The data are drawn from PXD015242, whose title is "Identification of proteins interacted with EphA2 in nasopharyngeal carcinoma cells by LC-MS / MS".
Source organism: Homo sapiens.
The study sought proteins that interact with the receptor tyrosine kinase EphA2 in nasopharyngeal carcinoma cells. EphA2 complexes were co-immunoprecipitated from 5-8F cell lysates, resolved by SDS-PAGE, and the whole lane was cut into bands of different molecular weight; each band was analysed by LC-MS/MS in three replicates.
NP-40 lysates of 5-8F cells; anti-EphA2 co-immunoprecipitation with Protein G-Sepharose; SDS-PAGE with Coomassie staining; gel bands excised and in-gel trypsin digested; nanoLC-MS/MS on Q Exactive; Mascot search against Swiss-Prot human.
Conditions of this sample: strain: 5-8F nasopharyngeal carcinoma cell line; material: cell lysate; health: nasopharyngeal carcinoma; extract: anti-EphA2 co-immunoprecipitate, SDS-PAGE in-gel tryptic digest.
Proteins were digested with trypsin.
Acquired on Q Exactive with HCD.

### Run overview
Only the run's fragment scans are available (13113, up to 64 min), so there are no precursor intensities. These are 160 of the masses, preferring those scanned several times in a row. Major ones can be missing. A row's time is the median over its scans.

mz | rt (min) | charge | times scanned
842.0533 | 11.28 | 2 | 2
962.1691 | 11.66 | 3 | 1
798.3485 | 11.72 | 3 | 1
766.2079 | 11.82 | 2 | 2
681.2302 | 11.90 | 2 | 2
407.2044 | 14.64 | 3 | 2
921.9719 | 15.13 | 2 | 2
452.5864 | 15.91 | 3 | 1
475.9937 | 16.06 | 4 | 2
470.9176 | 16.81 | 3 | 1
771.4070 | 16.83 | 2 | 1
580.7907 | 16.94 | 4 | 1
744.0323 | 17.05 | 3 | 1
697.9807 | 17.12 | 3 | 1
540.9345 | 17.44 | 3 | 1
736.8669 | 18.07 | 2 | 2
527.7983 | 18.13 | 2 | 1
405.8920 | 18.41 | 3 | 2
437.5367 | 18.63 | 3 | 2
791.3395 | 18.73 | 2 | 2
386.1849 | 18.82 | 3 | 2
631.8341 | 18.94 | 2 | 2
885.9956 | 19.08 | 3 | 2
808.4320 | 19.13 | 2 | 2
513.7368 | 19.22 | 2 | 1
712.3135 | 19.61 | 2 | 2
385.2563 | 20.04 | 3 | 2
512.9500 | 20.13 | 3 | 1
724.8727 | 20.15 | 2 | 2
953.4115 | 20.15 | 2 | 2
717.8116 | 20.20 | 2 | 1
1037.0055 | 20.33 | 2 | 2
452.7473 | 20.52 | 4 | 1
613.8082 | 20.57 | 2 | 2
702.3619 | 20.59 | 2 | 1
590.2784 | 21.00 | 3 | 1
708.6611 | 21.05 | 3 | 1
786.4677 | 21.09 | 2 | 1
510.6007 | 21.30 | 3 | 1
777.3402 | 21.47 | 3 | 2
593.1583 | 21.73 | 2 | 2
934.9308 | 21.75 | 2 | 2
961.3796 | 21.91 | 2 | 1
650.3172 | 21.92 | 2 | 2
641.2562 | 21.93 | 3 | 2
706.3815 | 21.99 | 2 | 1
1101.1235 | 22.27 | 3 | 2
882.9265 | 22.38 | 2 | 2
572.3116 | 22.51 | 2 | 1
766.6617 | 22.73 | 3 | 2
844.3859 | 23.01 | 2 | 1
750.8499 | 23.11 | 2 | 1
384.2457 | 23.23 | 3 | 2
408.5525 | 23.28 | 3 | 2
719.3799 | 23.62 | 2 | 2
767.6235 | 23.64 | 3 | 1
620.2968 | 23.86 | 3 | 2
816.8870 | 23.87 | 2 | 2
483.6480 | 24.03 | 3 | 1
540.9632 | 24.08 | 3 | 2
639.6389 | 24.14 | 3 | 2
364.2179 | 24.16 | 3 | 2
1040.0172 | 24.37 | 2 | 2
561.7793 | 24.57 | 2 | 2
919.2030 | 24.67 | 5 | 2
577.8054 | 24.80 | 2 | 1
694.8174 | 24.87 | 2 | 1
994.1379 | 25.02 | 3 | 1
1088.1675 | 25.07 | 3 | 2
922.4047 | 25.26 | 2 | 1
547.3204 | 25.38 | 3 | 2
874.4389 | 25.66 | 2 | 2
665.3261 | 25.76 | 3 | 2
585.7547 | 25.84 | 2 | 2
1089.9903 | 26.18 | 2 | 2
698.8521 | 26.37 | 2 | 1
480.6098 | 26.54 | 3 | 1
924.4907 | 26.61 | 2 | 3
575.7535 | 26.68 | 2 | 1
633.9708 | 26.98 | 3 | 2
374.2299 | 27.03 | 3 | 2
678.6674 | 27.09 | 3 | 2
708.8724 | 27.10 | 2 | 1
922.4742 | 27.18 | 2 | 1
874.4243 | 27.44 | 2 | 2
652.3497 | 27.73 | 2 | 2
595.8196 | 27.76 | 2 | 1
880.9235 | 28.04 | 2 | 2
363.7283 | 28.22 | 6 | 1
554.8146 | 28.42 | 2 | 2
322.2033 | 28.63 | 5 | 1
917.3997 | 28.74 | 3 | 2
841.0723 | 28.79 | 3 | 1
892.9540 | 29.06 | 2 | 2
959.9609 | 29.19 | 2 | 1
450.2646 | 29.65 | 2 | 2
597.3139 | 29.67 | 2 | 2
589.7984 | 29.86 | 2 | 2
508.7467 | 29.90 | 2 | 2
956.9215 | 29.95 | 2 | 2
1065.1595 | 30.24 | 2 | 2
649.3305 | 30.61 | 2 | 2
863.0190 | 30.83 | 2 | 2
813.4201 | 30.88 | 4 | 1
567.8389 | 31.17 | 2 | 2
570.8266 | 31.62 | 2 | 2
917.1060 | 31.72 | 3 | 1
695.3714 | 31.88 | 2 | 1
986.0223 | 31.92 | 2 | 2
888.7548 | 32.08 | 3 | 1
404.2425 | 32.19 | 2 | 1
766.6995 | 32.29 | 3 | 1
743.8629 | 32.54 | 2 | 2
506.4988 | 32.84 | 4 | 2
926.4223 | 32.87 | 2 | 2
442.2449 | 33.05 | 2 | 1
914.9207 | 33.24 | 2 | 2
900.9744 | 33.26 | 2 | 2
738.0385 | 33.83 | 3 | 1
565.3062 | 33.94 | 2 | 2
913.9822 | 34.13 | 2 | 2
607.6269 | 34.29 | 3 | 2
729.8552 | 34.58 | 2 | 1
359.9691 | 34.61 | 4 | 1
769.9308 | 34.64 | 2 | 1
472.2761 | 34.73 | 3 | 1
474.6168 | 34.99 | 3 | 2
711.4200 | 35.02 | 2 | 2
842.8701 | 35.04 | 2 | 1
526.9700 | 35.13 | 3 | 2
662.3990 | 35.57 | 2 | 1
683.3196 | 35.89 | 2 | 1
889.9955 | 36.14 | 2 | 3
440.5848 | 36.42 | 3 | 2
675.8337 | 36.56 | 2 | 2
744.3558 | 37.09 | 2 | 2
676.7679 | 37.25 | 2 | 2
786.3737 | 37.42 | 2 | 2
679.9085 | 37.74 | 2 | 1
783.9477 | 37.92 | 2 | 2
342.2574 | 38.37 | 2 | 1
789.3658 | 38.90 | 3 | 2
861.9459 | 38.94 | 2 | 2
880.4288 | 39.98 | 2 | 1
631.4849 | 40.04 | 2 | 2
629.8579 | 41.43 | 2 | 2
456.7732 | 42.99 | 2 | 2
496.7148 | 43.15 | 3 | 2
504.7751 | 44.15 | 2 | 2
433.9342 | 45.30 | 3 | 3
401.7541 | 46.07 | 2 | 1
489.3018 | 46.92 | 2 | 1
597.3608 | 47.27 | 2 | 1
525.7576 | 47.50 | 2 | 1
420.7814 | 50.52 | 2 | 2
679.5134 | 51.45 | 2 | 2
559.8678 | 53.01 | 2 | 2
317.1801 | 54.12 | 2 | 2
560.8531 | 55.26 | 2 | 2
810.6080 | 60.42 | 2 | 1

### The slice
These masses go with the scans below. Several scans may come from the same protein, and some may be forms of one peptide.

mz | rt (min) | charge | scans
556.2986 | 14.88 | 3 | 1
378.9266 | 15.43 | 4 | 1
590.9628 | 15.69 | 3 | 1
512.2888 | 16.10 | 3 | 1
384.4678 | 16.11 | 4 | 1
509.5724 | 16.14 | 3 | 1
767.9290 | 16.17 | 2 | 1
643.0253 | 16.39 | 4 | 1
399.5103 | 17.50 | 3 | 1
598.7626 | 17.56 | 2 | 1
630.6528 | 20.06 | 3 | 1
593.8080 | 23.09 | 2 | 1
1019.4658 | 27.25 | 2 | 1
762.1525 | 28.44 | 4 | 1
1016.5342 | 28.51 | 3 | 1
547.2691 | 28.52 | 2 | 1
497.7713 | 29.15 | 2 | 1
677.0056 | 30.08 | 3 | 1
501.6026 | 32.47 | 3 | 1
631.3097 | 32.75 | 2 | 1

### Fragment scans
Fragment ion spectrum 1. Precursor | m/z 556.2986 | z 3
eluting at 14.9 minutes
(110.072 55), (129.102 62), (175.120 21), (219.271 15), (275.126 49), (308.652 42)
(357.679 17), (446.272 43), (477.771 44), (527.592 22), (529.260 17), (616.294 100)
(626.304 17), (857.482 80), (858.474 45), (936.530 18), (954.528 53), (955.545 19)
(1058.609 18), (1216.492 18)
Annotated peaks: 175.120 = y1; 446.272 = y4; 857.482 = y8; 954.528 = y9; 477.771 = y9²⁺; 275.126 = b2; 616.294 = b5; 308.652 = b5²⁺; 936.530 = y9-H2O; 110.072 = Imm-H
Matches:
1. HHLNNPPPSQVGLTR, 0.90
Protein: Insulin receptor substrate 1 (IRS1, P35568)

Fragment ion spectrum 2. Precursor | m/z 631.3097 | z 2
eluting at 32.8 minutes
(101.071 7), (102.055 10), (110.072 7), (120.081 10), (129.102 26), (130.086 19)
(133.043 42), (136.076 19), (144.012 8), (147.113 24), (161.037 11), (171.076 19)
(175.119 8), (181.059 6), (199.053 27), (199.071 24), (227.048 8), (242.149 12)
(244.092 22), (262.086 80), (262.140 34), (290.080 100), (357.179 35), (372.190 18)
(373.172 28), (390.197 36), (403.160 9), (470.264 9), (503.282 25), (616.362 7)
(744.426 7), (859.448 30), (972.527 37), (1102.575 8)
Annotated peaks: 147.113 = y1; 262.140 = y2; 390.197 = y3; 503.282 = y4; 616.362 = y5; 744.426 = y6; 859.448 = y7; 972.527 = y8; 290.080 = b2; 403.160 = b3; 129.102 = y1-H2O; 130.086 = y1-NH3; 372.190 = y3-H2O; 373.172 = y3-NH3; 133.043 = a1; 262.086 = a2; 242.149 = internal QL; 244.092 = internal DQ; 357.179 = internal LDQ; 470.264 = internal LDQL; 101.071 = Imm-Q; 102.055 = Imm-E
Matches:
1. C[Carbamidomethyl]ELDQLLQDK, 0.99
Protein: Putative ATP-dependent RNA helicase DHX57 (DHX57, Q6P158)

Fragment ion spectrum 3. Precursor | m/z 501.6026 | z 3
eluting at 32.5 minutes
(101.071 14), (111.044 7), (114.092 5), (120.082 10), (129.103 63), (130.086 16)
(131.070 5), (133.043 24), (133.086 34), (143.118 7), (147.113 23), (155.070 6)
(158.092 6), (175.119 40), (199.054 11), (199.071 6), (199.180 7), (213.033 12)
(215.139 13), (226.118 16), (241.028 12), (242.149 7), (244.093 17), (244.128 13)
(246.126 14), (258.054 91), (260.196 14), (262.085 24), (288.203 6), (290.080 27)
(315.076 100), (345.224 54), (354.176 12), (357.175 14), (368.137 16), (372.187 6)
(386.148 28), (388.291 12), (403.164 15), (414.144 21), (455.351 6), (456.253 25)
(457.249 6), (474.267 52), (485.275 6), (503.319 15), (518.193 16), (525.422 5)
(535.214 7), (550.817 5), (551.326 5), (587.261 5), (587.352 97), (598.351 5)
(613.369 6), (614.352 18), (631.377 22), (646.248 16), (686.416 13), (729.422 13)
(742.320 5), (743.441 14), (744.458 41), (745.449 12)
Against scan 2, the neutral mass is about 241.18 Da heavier. Shared peaks include that scan's b2, b3 and y1. Moved by the same mass: scan 2's y2 to 503.319 (y4 here), y3 to 631.377 (y5 here), y4 to 744.458 (y6 here).
Annotated peaks: 147.113 = y1; 260.196 = y2; 388.291 = y3; 503.319 = y4; 631.377 = y5; 744.458 = y6; 550.817 = y9²⁺; 290.080 = b2; 403.164 = b3; 518.193 = b4; 646.248 = b5; 129.103 = y1-H2O; 130.086 = y1-NH3; 613.369 = y5-H2O; 614.352 = y5-NH3; 598.351 = y10-H2O²⁺; 133.043 = a1; 262.085 = a2; 357.175 = internal LDQ; 372.187 = internal QDK; 485.275 = internal LQDK; 101.071 = Imm-Q
Matches:
1. C[Carbamidomethyl]ELDQLLQDKIK, 0.99
Protein: Putative ATP-dependent RNA helicase DHX57 (DHX57, Q6P158)

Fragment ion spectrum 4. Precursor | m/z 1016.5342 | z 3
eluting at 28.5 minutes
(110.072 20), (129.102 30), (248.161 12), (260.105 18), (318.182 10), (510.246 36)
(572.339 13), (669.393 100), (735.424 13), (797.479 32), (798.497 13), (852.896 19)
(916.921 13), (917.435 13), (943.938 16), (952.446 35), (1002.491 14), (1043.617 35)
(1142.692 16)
Annotated peaks: 248.161 = y2; 572.339 = y6; 669.393 = y7; 797.479 = y8; 1043.617 = y10; 1142.692 = y11; 735.424 = y14²⁺; 260.105 = b2; 510.246 = b4; 852.896 = b15²⁺; 916.921 = b16²⁺; 952.446 = b17²⁺; 129.102 = y1-H2O; 943.938 = b17-NH3²⁺; 318.182 = internal AVF; 110.072 = Imm-H
Matches:
1. C[Carbamidomethyl]VIHPLHSSLSSEEQQAVFVKPPAGVTK picked at isotope +2, 0.90
Protein: Putative ATP-dependent RNA helicase DHX57 (DHX57, Q6P158)

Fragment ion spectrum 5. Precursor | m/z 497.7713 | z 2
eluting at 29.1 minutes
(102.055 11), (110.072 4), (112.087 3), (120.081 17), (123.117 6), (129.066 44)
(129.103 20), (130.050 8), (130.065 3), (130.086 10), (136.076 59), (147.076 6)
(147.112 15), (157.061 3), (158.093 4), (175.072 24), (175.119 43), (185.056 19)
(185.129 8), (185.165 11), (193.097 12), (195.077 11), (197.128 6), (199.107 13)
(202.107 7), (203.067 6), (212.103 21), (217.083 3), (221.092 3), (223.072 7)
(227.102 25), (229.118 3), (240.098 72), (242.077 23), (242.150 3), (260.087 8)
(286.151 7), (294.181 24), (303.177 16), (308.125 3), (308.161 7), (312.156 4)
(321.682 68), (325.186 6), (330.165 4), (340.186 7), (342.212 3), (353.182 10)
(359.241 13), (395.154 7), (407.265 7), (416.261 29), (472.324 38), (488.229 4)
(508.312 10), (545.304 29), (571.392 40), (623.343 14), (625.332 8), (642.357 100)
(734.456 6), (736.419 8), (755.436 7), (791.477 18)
Annotated peaks: 175.119 = y1; 303.177 = y2; 416.261 = y3; 545.304 = y4; 642.357 = y5; 321.682 = y5²⁺; 755.436 = y6; 240.098 = b2; 353.182 = b3; 158.093 = y1-NH3; 286.151 = y2-NH3; 625.332 = y5-NH3; 223.072 = b2-NH3; 212.103 = a2; 325.186 = a3; 199.107 = internal PE-CO; 227.102 = internal PE; 242.150 = internal QL; 340.186 = internal LPE; 102.055 = Imm-E; 112.087 = Imm-R-NH3
Matches:
1. [Gln->pyro-Glu]-QQLPEIQR, 0.99
Protein: Putative ATP-dependent RNA helicase DHX57 (DHX57, Q6P158)

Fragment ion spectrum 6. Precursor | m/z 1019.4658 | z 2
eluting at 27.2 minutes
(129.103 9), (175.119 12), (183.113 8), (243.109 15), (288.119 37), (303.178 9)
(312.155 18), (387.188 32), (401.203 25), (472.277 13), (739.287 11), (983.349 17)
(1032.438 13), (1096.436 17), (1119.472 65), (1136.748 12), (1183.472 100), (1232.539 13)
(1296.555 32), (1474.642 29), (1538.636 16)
Annotated peaks: 175.119 = y1; 303.178 = y2; 739.287 = y5; 983.349 = y7; 1096.436 = y8; 1183.472 = y9; 1296.555 = y10; 401.203 = b4; 1032.438 = y8-CH4SO; 1119.472 = y9-CH4SO; 183.113 = b2-H2O; 312.155 = b3-H2O; 243.109 = internal NQ; 288.119 = internal SEA; 387.188 = internal SEAV
Matches:
1. ISEAVNQISLDEC[Carbamidomethyl]M[Oxidation]EQR, 0.99
Protein: Putative ATP-dependent RNA helicase DHX57 (DHX57, Q6P158)

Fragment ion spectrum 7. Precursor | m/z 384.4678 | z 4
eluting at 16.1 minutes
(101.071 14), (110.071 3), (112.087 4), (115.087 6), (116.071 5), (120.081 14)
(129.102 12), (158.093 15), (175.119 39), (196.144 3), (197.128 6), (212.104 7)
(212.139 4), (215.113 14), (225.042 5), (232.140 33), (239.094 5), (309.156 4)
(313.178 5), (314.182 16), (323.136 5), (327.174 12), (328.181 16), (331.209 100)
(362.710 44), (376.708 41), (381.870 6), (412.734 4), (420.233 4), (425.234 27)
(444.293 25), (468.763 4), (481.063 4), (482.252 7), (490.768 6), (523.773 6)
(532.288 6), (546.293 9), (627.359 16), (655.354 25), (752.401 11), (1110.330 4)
Annotated peaks: 175.119 = y1; 232.140 = y2; 331.209 = y3; 444.293 = y4; 655.354 = b5; 328.181 = b5²⁺; 752.401 = b6; 376.708 = b6²⁺; 425.234 = b7²⁺; 482.252 = b8²⁺; 158.093 = y1-NH3; 215.113 = y2-NH3; 314.182 = y3-NH3; 627.359 = a5; 197.128 = internal VP; 212.104 = internal PN; 309.156 = internal PPN; 101.071 = Imm-Q; 110.071 = Imm-H; 112.087 = Imm-R-NH3; 120.081 = Imm-F
Matches:
1. FKHE[Methyl]VPPNQIVGR, 0.85
Protein: Putative ATP-dependent RNA helicase DHX57 (DHX57, Q6P158)

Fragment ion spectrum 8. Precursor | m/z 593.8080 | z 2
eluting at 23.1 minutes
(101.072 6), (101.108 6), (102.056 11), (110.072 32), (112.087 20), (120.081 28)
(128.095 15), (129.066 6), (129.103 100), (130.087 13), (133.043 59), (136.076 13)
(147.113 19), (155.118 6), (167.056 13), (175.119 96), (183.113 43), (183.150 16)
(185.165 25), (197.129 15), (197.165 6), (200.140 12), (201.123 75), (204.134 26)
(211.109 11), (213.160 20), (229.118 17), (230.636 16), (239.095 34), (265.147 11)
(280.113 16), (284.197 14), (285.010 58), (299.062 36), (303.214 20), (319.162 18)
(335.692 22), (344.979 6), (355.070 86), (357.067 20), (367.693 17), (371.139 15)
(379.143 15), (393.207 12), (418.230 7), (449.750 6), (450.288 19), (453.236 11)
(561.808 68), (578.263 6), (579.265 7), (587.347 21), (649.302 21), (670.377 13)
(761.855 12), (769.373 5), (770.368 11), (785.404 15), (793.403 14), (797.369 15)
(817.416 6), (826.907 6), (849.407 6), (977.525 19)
Annotated peaks: 175.119 = y1; 303.214 = y2; 450.288 = y3; 587.347 = y4; 367.693 = y5²⁺; 849.407 = y6; 453.236 = b4; 670.377 = y5-CH4SO; 335.692 = y5-CH4SO²⁺; 785.404 = y6-CH4SO; 197.129 = a2; 561.808 = parent-CH4SO²⁺; 101.072 = Imm-Q; 101.108 = Imm-K; 110.072 = Imm-H; 112.087 = Imm-R-NH3; 120.081 = Imm-F
Matches:
1. [Gln->pyro-Glu]-QLLDM[Oxidation]HFKR, 0.99
Protein: Transcriptional repressor CTCF (CTCF, P49711)

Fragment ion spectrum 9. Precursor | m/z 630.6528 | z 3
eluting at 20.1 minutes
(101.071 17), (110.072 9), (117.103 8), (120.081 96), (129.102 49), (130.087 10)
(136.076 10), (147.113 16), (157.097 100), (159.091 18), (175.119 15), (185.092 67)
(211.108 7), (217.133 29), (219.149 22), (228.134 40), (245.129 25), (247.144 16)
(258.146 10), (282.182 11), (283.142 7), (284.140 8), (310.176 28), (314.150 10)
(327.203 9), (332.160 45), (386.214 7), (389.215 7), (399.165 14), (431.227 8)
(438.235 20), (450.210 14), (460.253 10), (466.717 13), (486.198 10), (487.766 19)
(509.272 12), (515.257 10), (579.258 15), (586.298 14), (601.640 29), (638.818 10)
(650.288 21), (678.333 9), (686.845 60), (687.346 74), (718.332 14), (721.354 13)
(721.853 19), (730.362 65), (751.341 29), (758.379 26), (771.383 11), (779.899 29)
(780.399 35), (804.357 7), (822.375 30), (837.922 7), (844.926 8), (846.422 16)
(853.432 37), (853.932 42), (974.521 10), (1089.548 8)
Annotated peaks: 147.113 = y1; 389.215 = y3; 460.253 = y4; 718.332 = y6; 846.422 = y7; 974.521 = y8; 487.766 = y8²⁺; 1089.548 = y9; 686.845 = y11²⁺; 730.362 = y12²⁺; 779.899 = y13²⁺; 853.432 = y14²⁺; 601.640 = y15³⁺; 185.092 = b2; 332.160 = b3; 431.227 = b4; 129.102 = y1-H2O; 130.087 = y1-NH3; 258.146 = y2-NH3; 678.333 = y11-NH3²⁺; 721.354 = y12-H2O²⁺; 721.853 = y12-NH3²⁺; 771.383 = y13-NH3²⁺; 844.926 = y14-NH3²⁺; 314.150 = b3-H2O; 157.097 = a2; 217.133 = internal PF-CO; 219.149 = internal FV-CO; 245.129 = internal PF; 247.144 = internal FV; 284.140 = internal PW; 399.165 = internal PWD; 486.198 = internal SPWD; 101.071 = Imm-Q; 120.081 = Imm-F; 159.091 = Imm-W; 687.346 = y11²⁺ M+1; 780.399 = y13²⁺ M+1; 853.932 = y14²⁺ M+1
Matches:
1. SPFVSPWDKKEEANQK, 0.99
Protein: Putative ATP-dependent RNA helicase DHX57 (DHX57, Q6P158)

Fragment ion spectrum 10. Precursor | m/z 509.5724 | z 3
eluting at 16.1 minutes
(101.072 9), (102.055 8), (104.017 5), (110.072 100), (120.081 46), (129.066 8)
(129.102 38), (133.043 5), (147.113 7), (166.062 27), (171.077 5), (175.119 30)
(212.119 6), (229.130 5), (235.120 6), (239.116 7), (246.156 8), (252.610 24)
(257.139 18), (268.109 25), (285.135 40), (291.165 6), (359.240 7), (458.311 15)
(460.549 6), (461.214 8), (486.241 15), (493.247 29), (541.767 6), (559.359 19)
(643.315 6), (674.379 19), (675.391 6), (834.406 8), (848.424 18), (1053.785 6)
Annotated peaks: 175.119 = y1; 246.156 = y2; 359.240 = y3; 458.311 = y4; 559.359 = y5; 674.379 = y6; 848.424 = y7; 493.247 = y8²⁺; 541.767 = y9²⁺; 460.549 = y11³⁺; 285.135 = b2; 229.130 = y2-NH3; 257.139 = a2; 235.120 = internal PH; 110.072 = Imm-H; 120.081 = Imm-F; 133.043 = Imm-C(cam)
Matches:
1. FHC[Carbamidomethyl]PHC[Propionamide]DTVIAR, 0.90
Protein: Transcriptional repressor CTCF (CTCF, P49711)

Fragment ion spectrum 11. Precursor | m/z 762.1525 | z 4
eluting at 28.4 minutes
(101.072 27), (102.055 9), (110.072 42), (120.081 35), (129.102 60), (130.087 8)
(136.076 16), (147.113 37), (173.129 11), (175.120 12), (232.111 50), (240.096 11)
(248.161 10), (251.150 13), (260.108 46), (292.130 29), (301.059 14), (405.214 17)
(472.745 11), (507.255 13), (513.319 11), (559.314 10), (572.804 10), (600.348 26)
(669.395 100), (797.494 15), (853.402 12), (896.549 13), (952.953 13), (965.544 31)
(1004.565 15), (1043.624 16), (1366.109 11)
Annotated peaks: 147.113 = y1; 248.161 = y2; 669.395 = y7; 797.494 = y8; 896.549 = y9; 1043.624 = y10; 260.108 = b2; 472.745 = b8²⁺; 572.804 = b10²⁺; 129.102 = y1-H2O; 130.087 = y1-NH3; 513.319 = y10-H2O²⁺; 507.255 = b9-H2O²⁺; 232.111 = a2; 251.150 = internal IH; 101.072 = Imm-Q; 102.055 = Imm-E; 110.072 = Imm-H; 120.081 = Imm-F
Matches:
1. C[Carbamidomethyl]VIHPLHSSLSSEEQQAVFVKPPAGVTK, 0.90
Protein: Putative ATP-dependent RNA helicase DHX57 (DHX57, Q6P158)

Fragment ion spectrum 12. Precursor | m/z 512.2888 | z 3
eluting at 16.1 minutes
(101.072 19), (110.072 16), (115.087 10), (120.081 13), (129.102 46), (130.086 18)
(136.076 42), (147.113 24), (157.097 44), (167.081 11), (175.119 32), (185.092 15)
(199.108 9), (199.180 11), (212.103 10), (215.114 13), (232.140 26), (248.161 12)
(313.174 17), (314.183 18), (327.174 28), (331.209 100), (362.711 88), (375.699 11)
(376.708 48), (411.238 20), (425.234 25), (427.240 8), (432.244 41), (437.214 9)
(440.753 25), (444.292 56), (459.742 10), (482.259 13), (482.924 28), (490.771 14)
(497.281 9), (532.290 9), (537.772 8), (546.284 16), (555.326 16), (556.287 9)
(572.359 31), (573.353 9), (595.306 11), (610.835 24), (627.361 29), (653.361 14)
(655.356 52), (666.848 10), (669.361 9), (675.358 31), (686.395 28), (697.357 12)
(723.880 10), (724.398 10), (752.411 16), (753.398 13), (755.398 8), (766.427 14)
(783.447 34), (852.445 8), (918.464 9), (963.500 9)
Same neutral mass as scan 7, at another charge and at about the same time. Shared peaks include that scan's b6, b6²⁺, b7²⁺, b8²⁺, y1, y2, y3 and y4.
Annotated peaks: 175.119 = y1; 232.140 = y2; 331.209 = y3; 444.292 = y4; 686.395 = y6; 783.447 = y7; 440.753 = y8²⁺; 556.287 = b4; 655.356 = b5; 752.411 = b6; 376.708 = b6²⁺; 425.234 = b7²⁺; 963.500 = b8; 482.259 = b8²⁺; 546.284 = b9²⁺; 215.114 = y2-NH3; 314.183 = y3-NH3; 555.326 = y5-NH3; 766.427 = y7-NH3; 432.244 = y8-NH3²⁺; 537.772 = b9-NH3²⁺; 627.361 = a5; 129.102 = internal VG-CO; 157.097 = internal VG; 212.103 = internal PN; 437.214 = internal PPNQ; 101.072 = Imm-Q; 110.072 = Imm-H; 120.081 = Imm-F
Matches:
1. FKHE[Methyl]VPPNQIVGR, 0.70
2. FK[Methyl]HEVPPNQIVGR, 0.20
Protein: Putative ATP-dependent RNA helicase DHX57 (DHX57, Q6P158)

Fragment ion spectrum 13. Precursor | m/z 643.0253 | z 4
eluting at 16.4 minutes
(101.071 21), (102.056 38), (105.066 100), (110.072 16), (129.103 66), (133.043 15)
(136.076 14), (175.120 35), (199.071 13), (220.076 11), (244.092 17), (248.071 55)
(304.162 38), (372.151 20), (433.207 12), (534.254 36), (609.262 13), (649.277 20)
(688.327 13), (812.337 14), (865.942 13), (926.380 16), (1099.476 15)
Annotated peaks: 175.120 = y1; 304.162 = y2; 433.207 = y3; 534.254 = y4; 649.277 = y5; 812.337 = y6; 926.380 = y7; 248.071 = b2; 609.262 = y10-H2O²⁺; 220.076 = a2; 244.092 = internal NE; 372.151 = internal NEQ; 101.071 = Imm-Q; 102.056 = Imm-E; 110.072 = Imm-H; 133.043 = Imm-C(cam); 136.076 = Imm-Y
Matches:
1. SC[Carbamidomethyl]NEQIEESEKHTANYDTEER, 0.90
Protein: Protein SCAF11 (SCAF11, Q99590)

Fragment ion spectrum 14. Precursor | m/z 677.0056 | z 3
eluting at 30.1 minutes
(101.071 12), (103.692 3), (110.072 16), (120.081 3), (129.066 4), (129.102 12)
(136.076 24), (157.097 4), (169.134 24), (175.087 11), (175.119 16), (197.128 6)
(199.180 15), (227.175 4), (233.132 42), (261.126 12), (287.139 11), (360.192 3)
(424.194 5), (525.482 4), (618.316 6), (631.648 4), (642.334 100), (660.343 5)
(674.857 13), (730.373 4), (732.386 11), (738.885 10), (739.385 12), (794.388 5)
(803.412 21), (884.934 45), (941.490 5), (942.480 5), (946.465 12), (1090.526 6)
Annotated peaks: 175.119 = y1; 618.316 = y10²⁺; 674.857 = y11²⁺; 738.885 = y12²⁺; 803.412 = y13²⁺; 884.934 = y14²⁺; 941.490 = y15²⁺; 261.126 = b2; 424.194 = b3; 794.388 = b6; 1090.526 = y9-NH3; 730.373 = y12-NH3²⁺; 197.128 = b2-CH4SO; 360.192 = b3-CH4SO; 233.132 = a2; 101.071 = Imm-Q; 120.081 = Imm-F; 136.076 = Imm-Y; 739.385 = y12²⁺ M+1
Matches:
1. M[Oxidation]LYEQLQSNSLFNNRR, 0.90
Protein: Putative ATP-dependent RNA helicase DHX57 (DHX57, Q6P158)

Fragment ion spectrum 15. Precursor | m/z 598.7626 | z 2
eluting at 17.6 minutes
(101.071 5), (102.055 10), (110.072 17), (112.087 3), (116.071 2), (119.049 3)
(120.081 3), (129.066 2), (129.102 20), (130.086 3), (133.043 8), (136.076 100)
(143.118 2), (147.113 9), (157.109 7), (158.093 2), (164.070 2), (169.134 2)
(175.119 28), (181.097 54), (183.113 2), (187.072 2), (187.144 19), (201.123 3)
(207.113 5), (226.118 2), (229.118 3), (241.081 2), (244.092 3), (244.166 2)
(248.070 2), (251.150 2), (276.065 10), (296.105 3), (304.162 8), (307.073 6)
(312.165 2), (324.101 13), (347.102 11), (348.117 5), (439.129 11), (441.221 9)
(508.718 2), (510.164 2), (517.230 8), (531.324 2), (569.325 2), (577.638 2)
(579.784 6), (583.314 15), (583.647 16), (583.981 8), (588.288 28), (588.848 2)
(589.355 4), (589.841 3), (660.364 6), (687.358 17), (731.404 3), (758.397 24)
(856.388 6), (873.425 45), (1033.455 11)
Annotated peaks: 175.119 = y1; 304.162 = y2; 441.221 = y3; 588.288 = y4; 687.358 = y5; 758.397 = y6; 873.425 = y7; 1033.455 = y8; 517.230 = y8²⁺; 324.101 = b2; 439.129 = b3; 510.164 = b4; 157.109 = y1-H2O; 158.093 = y1-NH3; 856.388 = y7-NH3; 508.718 = y8-NH3²⁺; 296.105 = a2; 187.072 = internal DA; 248.070 = internal C[Carbamidomethyl]D-CO; 276.065 = internal C[Carbamidomethyl]D; 347.102 = internal C[Carbamidomethyl]DA; 102.055 = Imm-E; 110.072 = Imm-H; 112.087 = Imm-R-NH3; 120.081 = Imm-F; 133.043 = Imm-C(cam); 136.076 = Imm-Y
Matches:
1. YC[Carbamidomethyl]DAVFHER, 0.99
Protein: Transcriptional repressor CTCF (CTCF, P49711)

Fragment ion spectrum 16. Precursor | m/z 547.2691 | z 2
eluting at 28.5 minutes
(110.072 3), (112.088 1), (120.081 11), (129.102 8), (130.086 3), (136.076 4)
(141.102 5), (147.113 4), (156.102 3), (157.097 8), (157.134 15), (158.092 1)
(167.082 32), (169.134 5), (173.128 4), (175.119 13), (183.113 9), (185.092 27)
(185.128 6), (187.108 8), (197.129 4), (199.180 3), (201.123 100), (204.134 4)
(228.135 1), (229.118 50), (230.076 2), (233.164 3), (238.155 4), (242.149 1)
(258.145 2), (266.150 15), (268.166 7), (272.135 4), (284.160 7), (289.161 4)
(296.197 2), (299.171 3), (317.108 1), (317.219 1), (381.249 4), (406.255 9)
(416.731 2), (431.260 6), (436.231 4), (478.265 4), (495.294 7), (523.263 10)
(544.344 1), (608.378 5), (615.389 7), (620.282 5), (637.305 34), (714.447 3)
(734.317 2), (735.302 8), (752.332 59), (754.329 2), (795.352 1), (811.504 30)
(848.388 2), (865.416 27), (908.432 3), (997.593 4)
Annotated peaks: 175.119 = y1; 289.161 = y2; 436.231 = y3; 523.263 = y4; 637.305 = y5; 752.332 = y6; 865.416 = y7; 229.118 = b2; 158.092 = y1-NH3; 272.135 = y2-NH3; 620.282 = y5-NH3; 734.317 = y6-H2O; 735.302 = y6-NH3; 848.388 = y7-NH3; 201.123 = a2; 230.076 = internal DN; 317.108 = internal DNS; 112.088 = Imm-R-NH3; 120.081 = Imm-F
Matches:
1. DLIDNSFNR, 0.99
Protein: pre-rRNA 2'-O-ribose RNA methyltransferase FTSJ3 (FTSJ3, Q8IY81)

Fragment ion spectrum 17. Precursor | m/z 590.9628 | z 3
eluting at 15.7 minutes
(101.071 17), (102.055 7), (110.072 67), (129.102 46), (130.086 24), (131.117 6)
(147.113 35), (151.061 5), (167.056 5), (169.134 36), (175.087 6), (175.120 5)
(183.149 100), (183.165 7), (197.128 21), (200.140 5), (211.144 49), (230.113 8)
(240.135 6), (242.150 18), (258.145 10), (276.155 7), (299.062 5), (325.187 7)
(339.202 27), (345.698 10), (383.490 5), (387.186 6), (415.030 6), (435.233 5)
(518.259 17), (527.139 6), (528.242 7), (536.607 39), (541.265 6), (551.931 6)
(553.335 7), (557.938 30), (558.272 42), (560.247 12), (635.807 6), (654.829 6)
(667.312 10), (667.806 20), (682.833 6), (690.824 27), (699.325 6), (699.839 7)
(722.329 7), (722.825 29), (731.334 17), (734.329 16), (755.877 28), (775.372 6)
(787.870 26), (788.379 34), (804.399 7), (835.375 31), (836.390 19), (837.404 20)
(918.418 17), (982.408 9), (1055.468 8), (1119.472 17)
Annotated peaks: 147.113 = y1; 276.155 = y2; 518.259 = y4; 734.329 = y6; 835.375 = y7; 982.408 = y8; 1119.472 = y9; 560.247 = y9²⁺; 667.312 = y11²⁺; 731.334 = y12²⁺; 787.870 = y13²⁺; 836.390 = y14²⁺; 557.938 = y14³⁺; 197.128 = b2; 129.102 = y1-H2O; 130.086 = y1-NH3; 258.145 = y2-H2O; 387.186 = y3-NH3; 918.418 = y8-CH4SO; 1055.468 = y9-CH4SO; 528.242 = y9-CH4SO²⁺; 722.329 = y12-H2O²⁺; 722.825 = y12-NH3²⁺; 755.877 = y13-CH4SO²⁺; 804.399 = y14-CH4SO²⁺; 169.134 = a2; 339.202 = internal PLQ; 553.335 = internal PLQTL; 101.071 = Imm-Q; 102.055 = Imm-E; 110.072 = Imm-H; 558.272 = y14³⁺ M+1; 788.379 = y13²⁺ M+1
Matches:
1. VPLQTLHM[Oxidation]TSENQEK, 0.99
Protein: Putative ATP-dependent RNA helicase DHX57 (DHX57, Q6P158)

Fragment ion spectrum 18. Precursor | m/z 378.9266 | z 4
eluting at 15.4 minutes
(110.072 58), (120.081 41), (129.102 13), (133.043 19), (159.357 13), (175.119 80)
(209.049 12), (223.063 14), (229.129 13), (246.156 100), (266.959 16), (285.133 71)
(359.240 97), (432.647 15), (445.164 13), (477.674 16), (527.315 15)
Relative to scan 10, this peptide measures about 14.02 Da lighter. Shared peaks include that scan's b2, y1, y2 and y3.
Annotated peaks: 175.119 = y1; 246.156 = y2; 359.240 = y3; 285.133 = b2; 445.164 = b3; 477.674 = b7²⁺; 229.129 = y2-NH3; 110.072 = Imm-H; 120.081 = Imm-F; 133.043 = Imm-C(cam)
Matches:
1. FHC[Carbamidomethyl]PHC[Carbamidomethyl]DTVIAR, 0.99
Protein: Transcriptional repressor CTCF (CTCF, P49711)

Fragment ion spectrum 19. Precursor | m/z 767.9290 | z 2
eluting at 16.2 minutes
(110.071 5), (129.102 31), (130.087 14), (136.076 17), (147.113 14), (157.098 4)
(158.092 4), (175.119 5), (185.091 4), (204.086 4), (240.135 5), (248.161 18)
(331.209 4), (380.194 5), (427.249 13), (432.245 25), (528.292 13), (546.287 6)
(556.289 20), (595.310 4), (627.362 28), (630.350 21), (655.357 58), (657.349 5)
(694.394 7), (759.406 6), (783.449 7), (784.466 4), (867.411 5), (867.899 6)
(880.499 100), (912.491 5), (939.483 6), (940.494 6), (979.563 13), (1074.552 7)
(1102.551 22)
The same neutral mass as scan 7, in a different charge state and at about the same time. The peaks in common include that scan's b5, y1 and y3.
Annotated peaks: 175.119 = y1; 331.209 = y3; 783.449 = y7; 880.499 = y8; 979.563 = y9; 630.350 = y11²⁺; 694.394 = y12²⁺; 556.289 = b4; 655.357 = b5; 546.287 = b9²⁺; 158.092 = y1-NH3; 432.245 = y8-NH3²⁺; 528.292 = a4; 627.362 = a5; 129.102 = internal VG-CO; 157.098 = internal VG; 380.194 = internal HE[Methyl]V; 110.071 = Imm-H
Matches:
1. FKHE[Methyl]VPPNQIVGR, 0.85
Protein: Putative ATP-dependent RNA helicase DHX57 (DHX57, Q6P158)

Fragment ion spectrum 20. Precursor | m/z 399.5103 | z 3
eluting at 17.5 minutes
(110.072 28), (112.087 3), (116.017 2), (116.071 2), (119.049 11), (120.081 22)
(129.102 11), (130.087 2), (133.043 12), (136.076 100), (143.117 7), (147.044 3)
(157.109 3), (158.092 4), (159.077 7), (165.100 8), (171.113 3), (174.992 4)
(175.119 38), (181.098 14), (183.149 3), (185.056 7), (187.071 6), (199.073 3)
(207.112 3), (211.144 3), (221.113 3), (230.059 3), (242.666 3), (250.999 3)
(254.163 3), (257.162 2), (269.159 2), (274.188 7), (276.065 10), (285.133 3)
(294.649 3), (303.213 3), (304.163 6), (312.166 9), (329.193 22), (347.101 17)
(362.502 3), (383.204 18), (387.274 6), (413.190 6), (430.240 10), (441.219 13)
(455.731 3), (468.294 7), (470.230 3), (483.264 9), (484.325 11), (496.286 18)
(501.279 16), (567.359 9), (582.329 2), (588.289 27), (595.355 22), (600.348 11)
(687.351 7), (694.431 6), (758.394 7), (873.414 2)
Same neutral mass as scan 15, at another charge and at about the same time. Shared peaks include that scan's y1, y2, y3, y4, y5, y6 and y7.
Annotated peaks: 175.119 = y1; 304.163 = y2; 441.219 = y3; 221.113 = y3²⁺; 588.289 = y4; 294.649 = y4²⁺; 687.351 = y5; 758.394 = y6; 873.414 = y7; 157.109 = y1-H2O; 158.092 = y1-NH3; 143.117 = internal AV-CO; 159.077 = internal DA-CO; 171.113 = internal AV; 187.071 = internal DA; 276.065 = internal C[Carbamidomethyl]D; 285.133 = internal FH; 347.101 = internal C[Carbamidomethyl]DA; 110.072 = Imm-H; 112.087 = Imm-R-NH3; 120.081 = Imm-F; 133.043 = Imm-C(cam); 136.076 = Imm-Y
Matches:
1. YC[Carbamidomethyl]DAVFHER, 0.99
Protein: Transcriptional repressor CTCF (CTCF, P49711)

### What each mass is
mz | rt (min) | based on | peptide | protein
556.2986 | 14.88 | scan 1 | HHLNNPPPSQVGLTR | IRS1
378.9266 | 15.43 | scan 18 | FHC[Carbamidomethyl]PHC[Carbamidomethyl]DTVIAR | CTCF
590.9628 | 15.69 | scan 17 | VPLQTLHM[Oxidation]TSENQEK | DHX57
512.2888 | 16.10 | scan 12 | FKHE[Methyl]VPPNQIVGR (site uncertain) | DHX57
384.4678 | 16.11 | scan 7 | FKHE[Methyl]VPPNQIVGR | DHX57
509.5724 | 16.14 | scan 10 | FHC[Carbamidomethyl]PHC[Propionamide]DTVIAR | CTCF
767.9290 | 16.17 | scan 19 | FKHE[Methyl]VPPNQIVGR | DHX57
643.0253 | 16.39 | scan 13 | SC[Carbamidomethyl]NEQIEESEKHTANYDTEER | SCAF11
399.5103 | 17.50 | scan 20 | YC[Carbamidomethyl]DAVFHER | CTCF
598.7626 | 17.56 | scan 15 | YC[Carbamidomethyl]DAVFHER | CTCF
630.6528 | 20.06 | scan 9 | SPFVSPWDKKEEANQK | DHX57
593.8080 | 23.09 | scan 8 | [Gln->pyro-Glu]-QLLDM[Oxidation]HFKR | CTCF
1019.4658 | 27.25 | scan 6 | ISEAVNQISLDEC[Carbamidomethyl]M[Oxidation]EQR | DHX57
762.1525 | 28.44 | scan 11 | C[Carbamidomethyl]VIHPLHSSLSSEEQQAVFVKPPAGVTK | DHX57
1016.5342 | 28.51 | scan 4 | C[Carbamidomethyl]VIHPLHSSLSSEEQQAVFVKPPAGVTK picked at isotope +2 | DHX57
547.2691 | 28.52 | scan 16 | DLIDNSFNR | FTSJ3
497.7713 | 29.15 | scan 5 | [Gln->pyro-Glu]-QQLPEIQR | DHX57
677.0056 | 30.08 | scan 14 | M[Oxidation]LYEQLQSNSLFNNRR | DHX57
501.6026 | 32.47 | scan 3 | C[Carbamidomethyl]ELDQLLQDKIK | DHX57
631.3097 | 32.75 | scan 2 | C[Carbamidomethyl]ELDQLLQDK | DHX57

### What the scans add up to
- Scans 2, 3, 4, 5, 6, 7, 9, 11, 12, 14, 17 and 19: 9 peptides of Putative ATP-dependent RNA helicase DHX57 (DHX57, Q6P158). These scans cover residues 96-110, 232-248, 321-333, 862-877, 881-908, 989-996, 1095-1110 and 1349-1360 of its 1386 residues.
- Scans 8, 10, 15, 18 and 20: 3 peptides of Transcriptional repressor CTCF (CTCF, P49711). These scans cover residues 437-448, 471-479 and 536-544 of its 727 residues.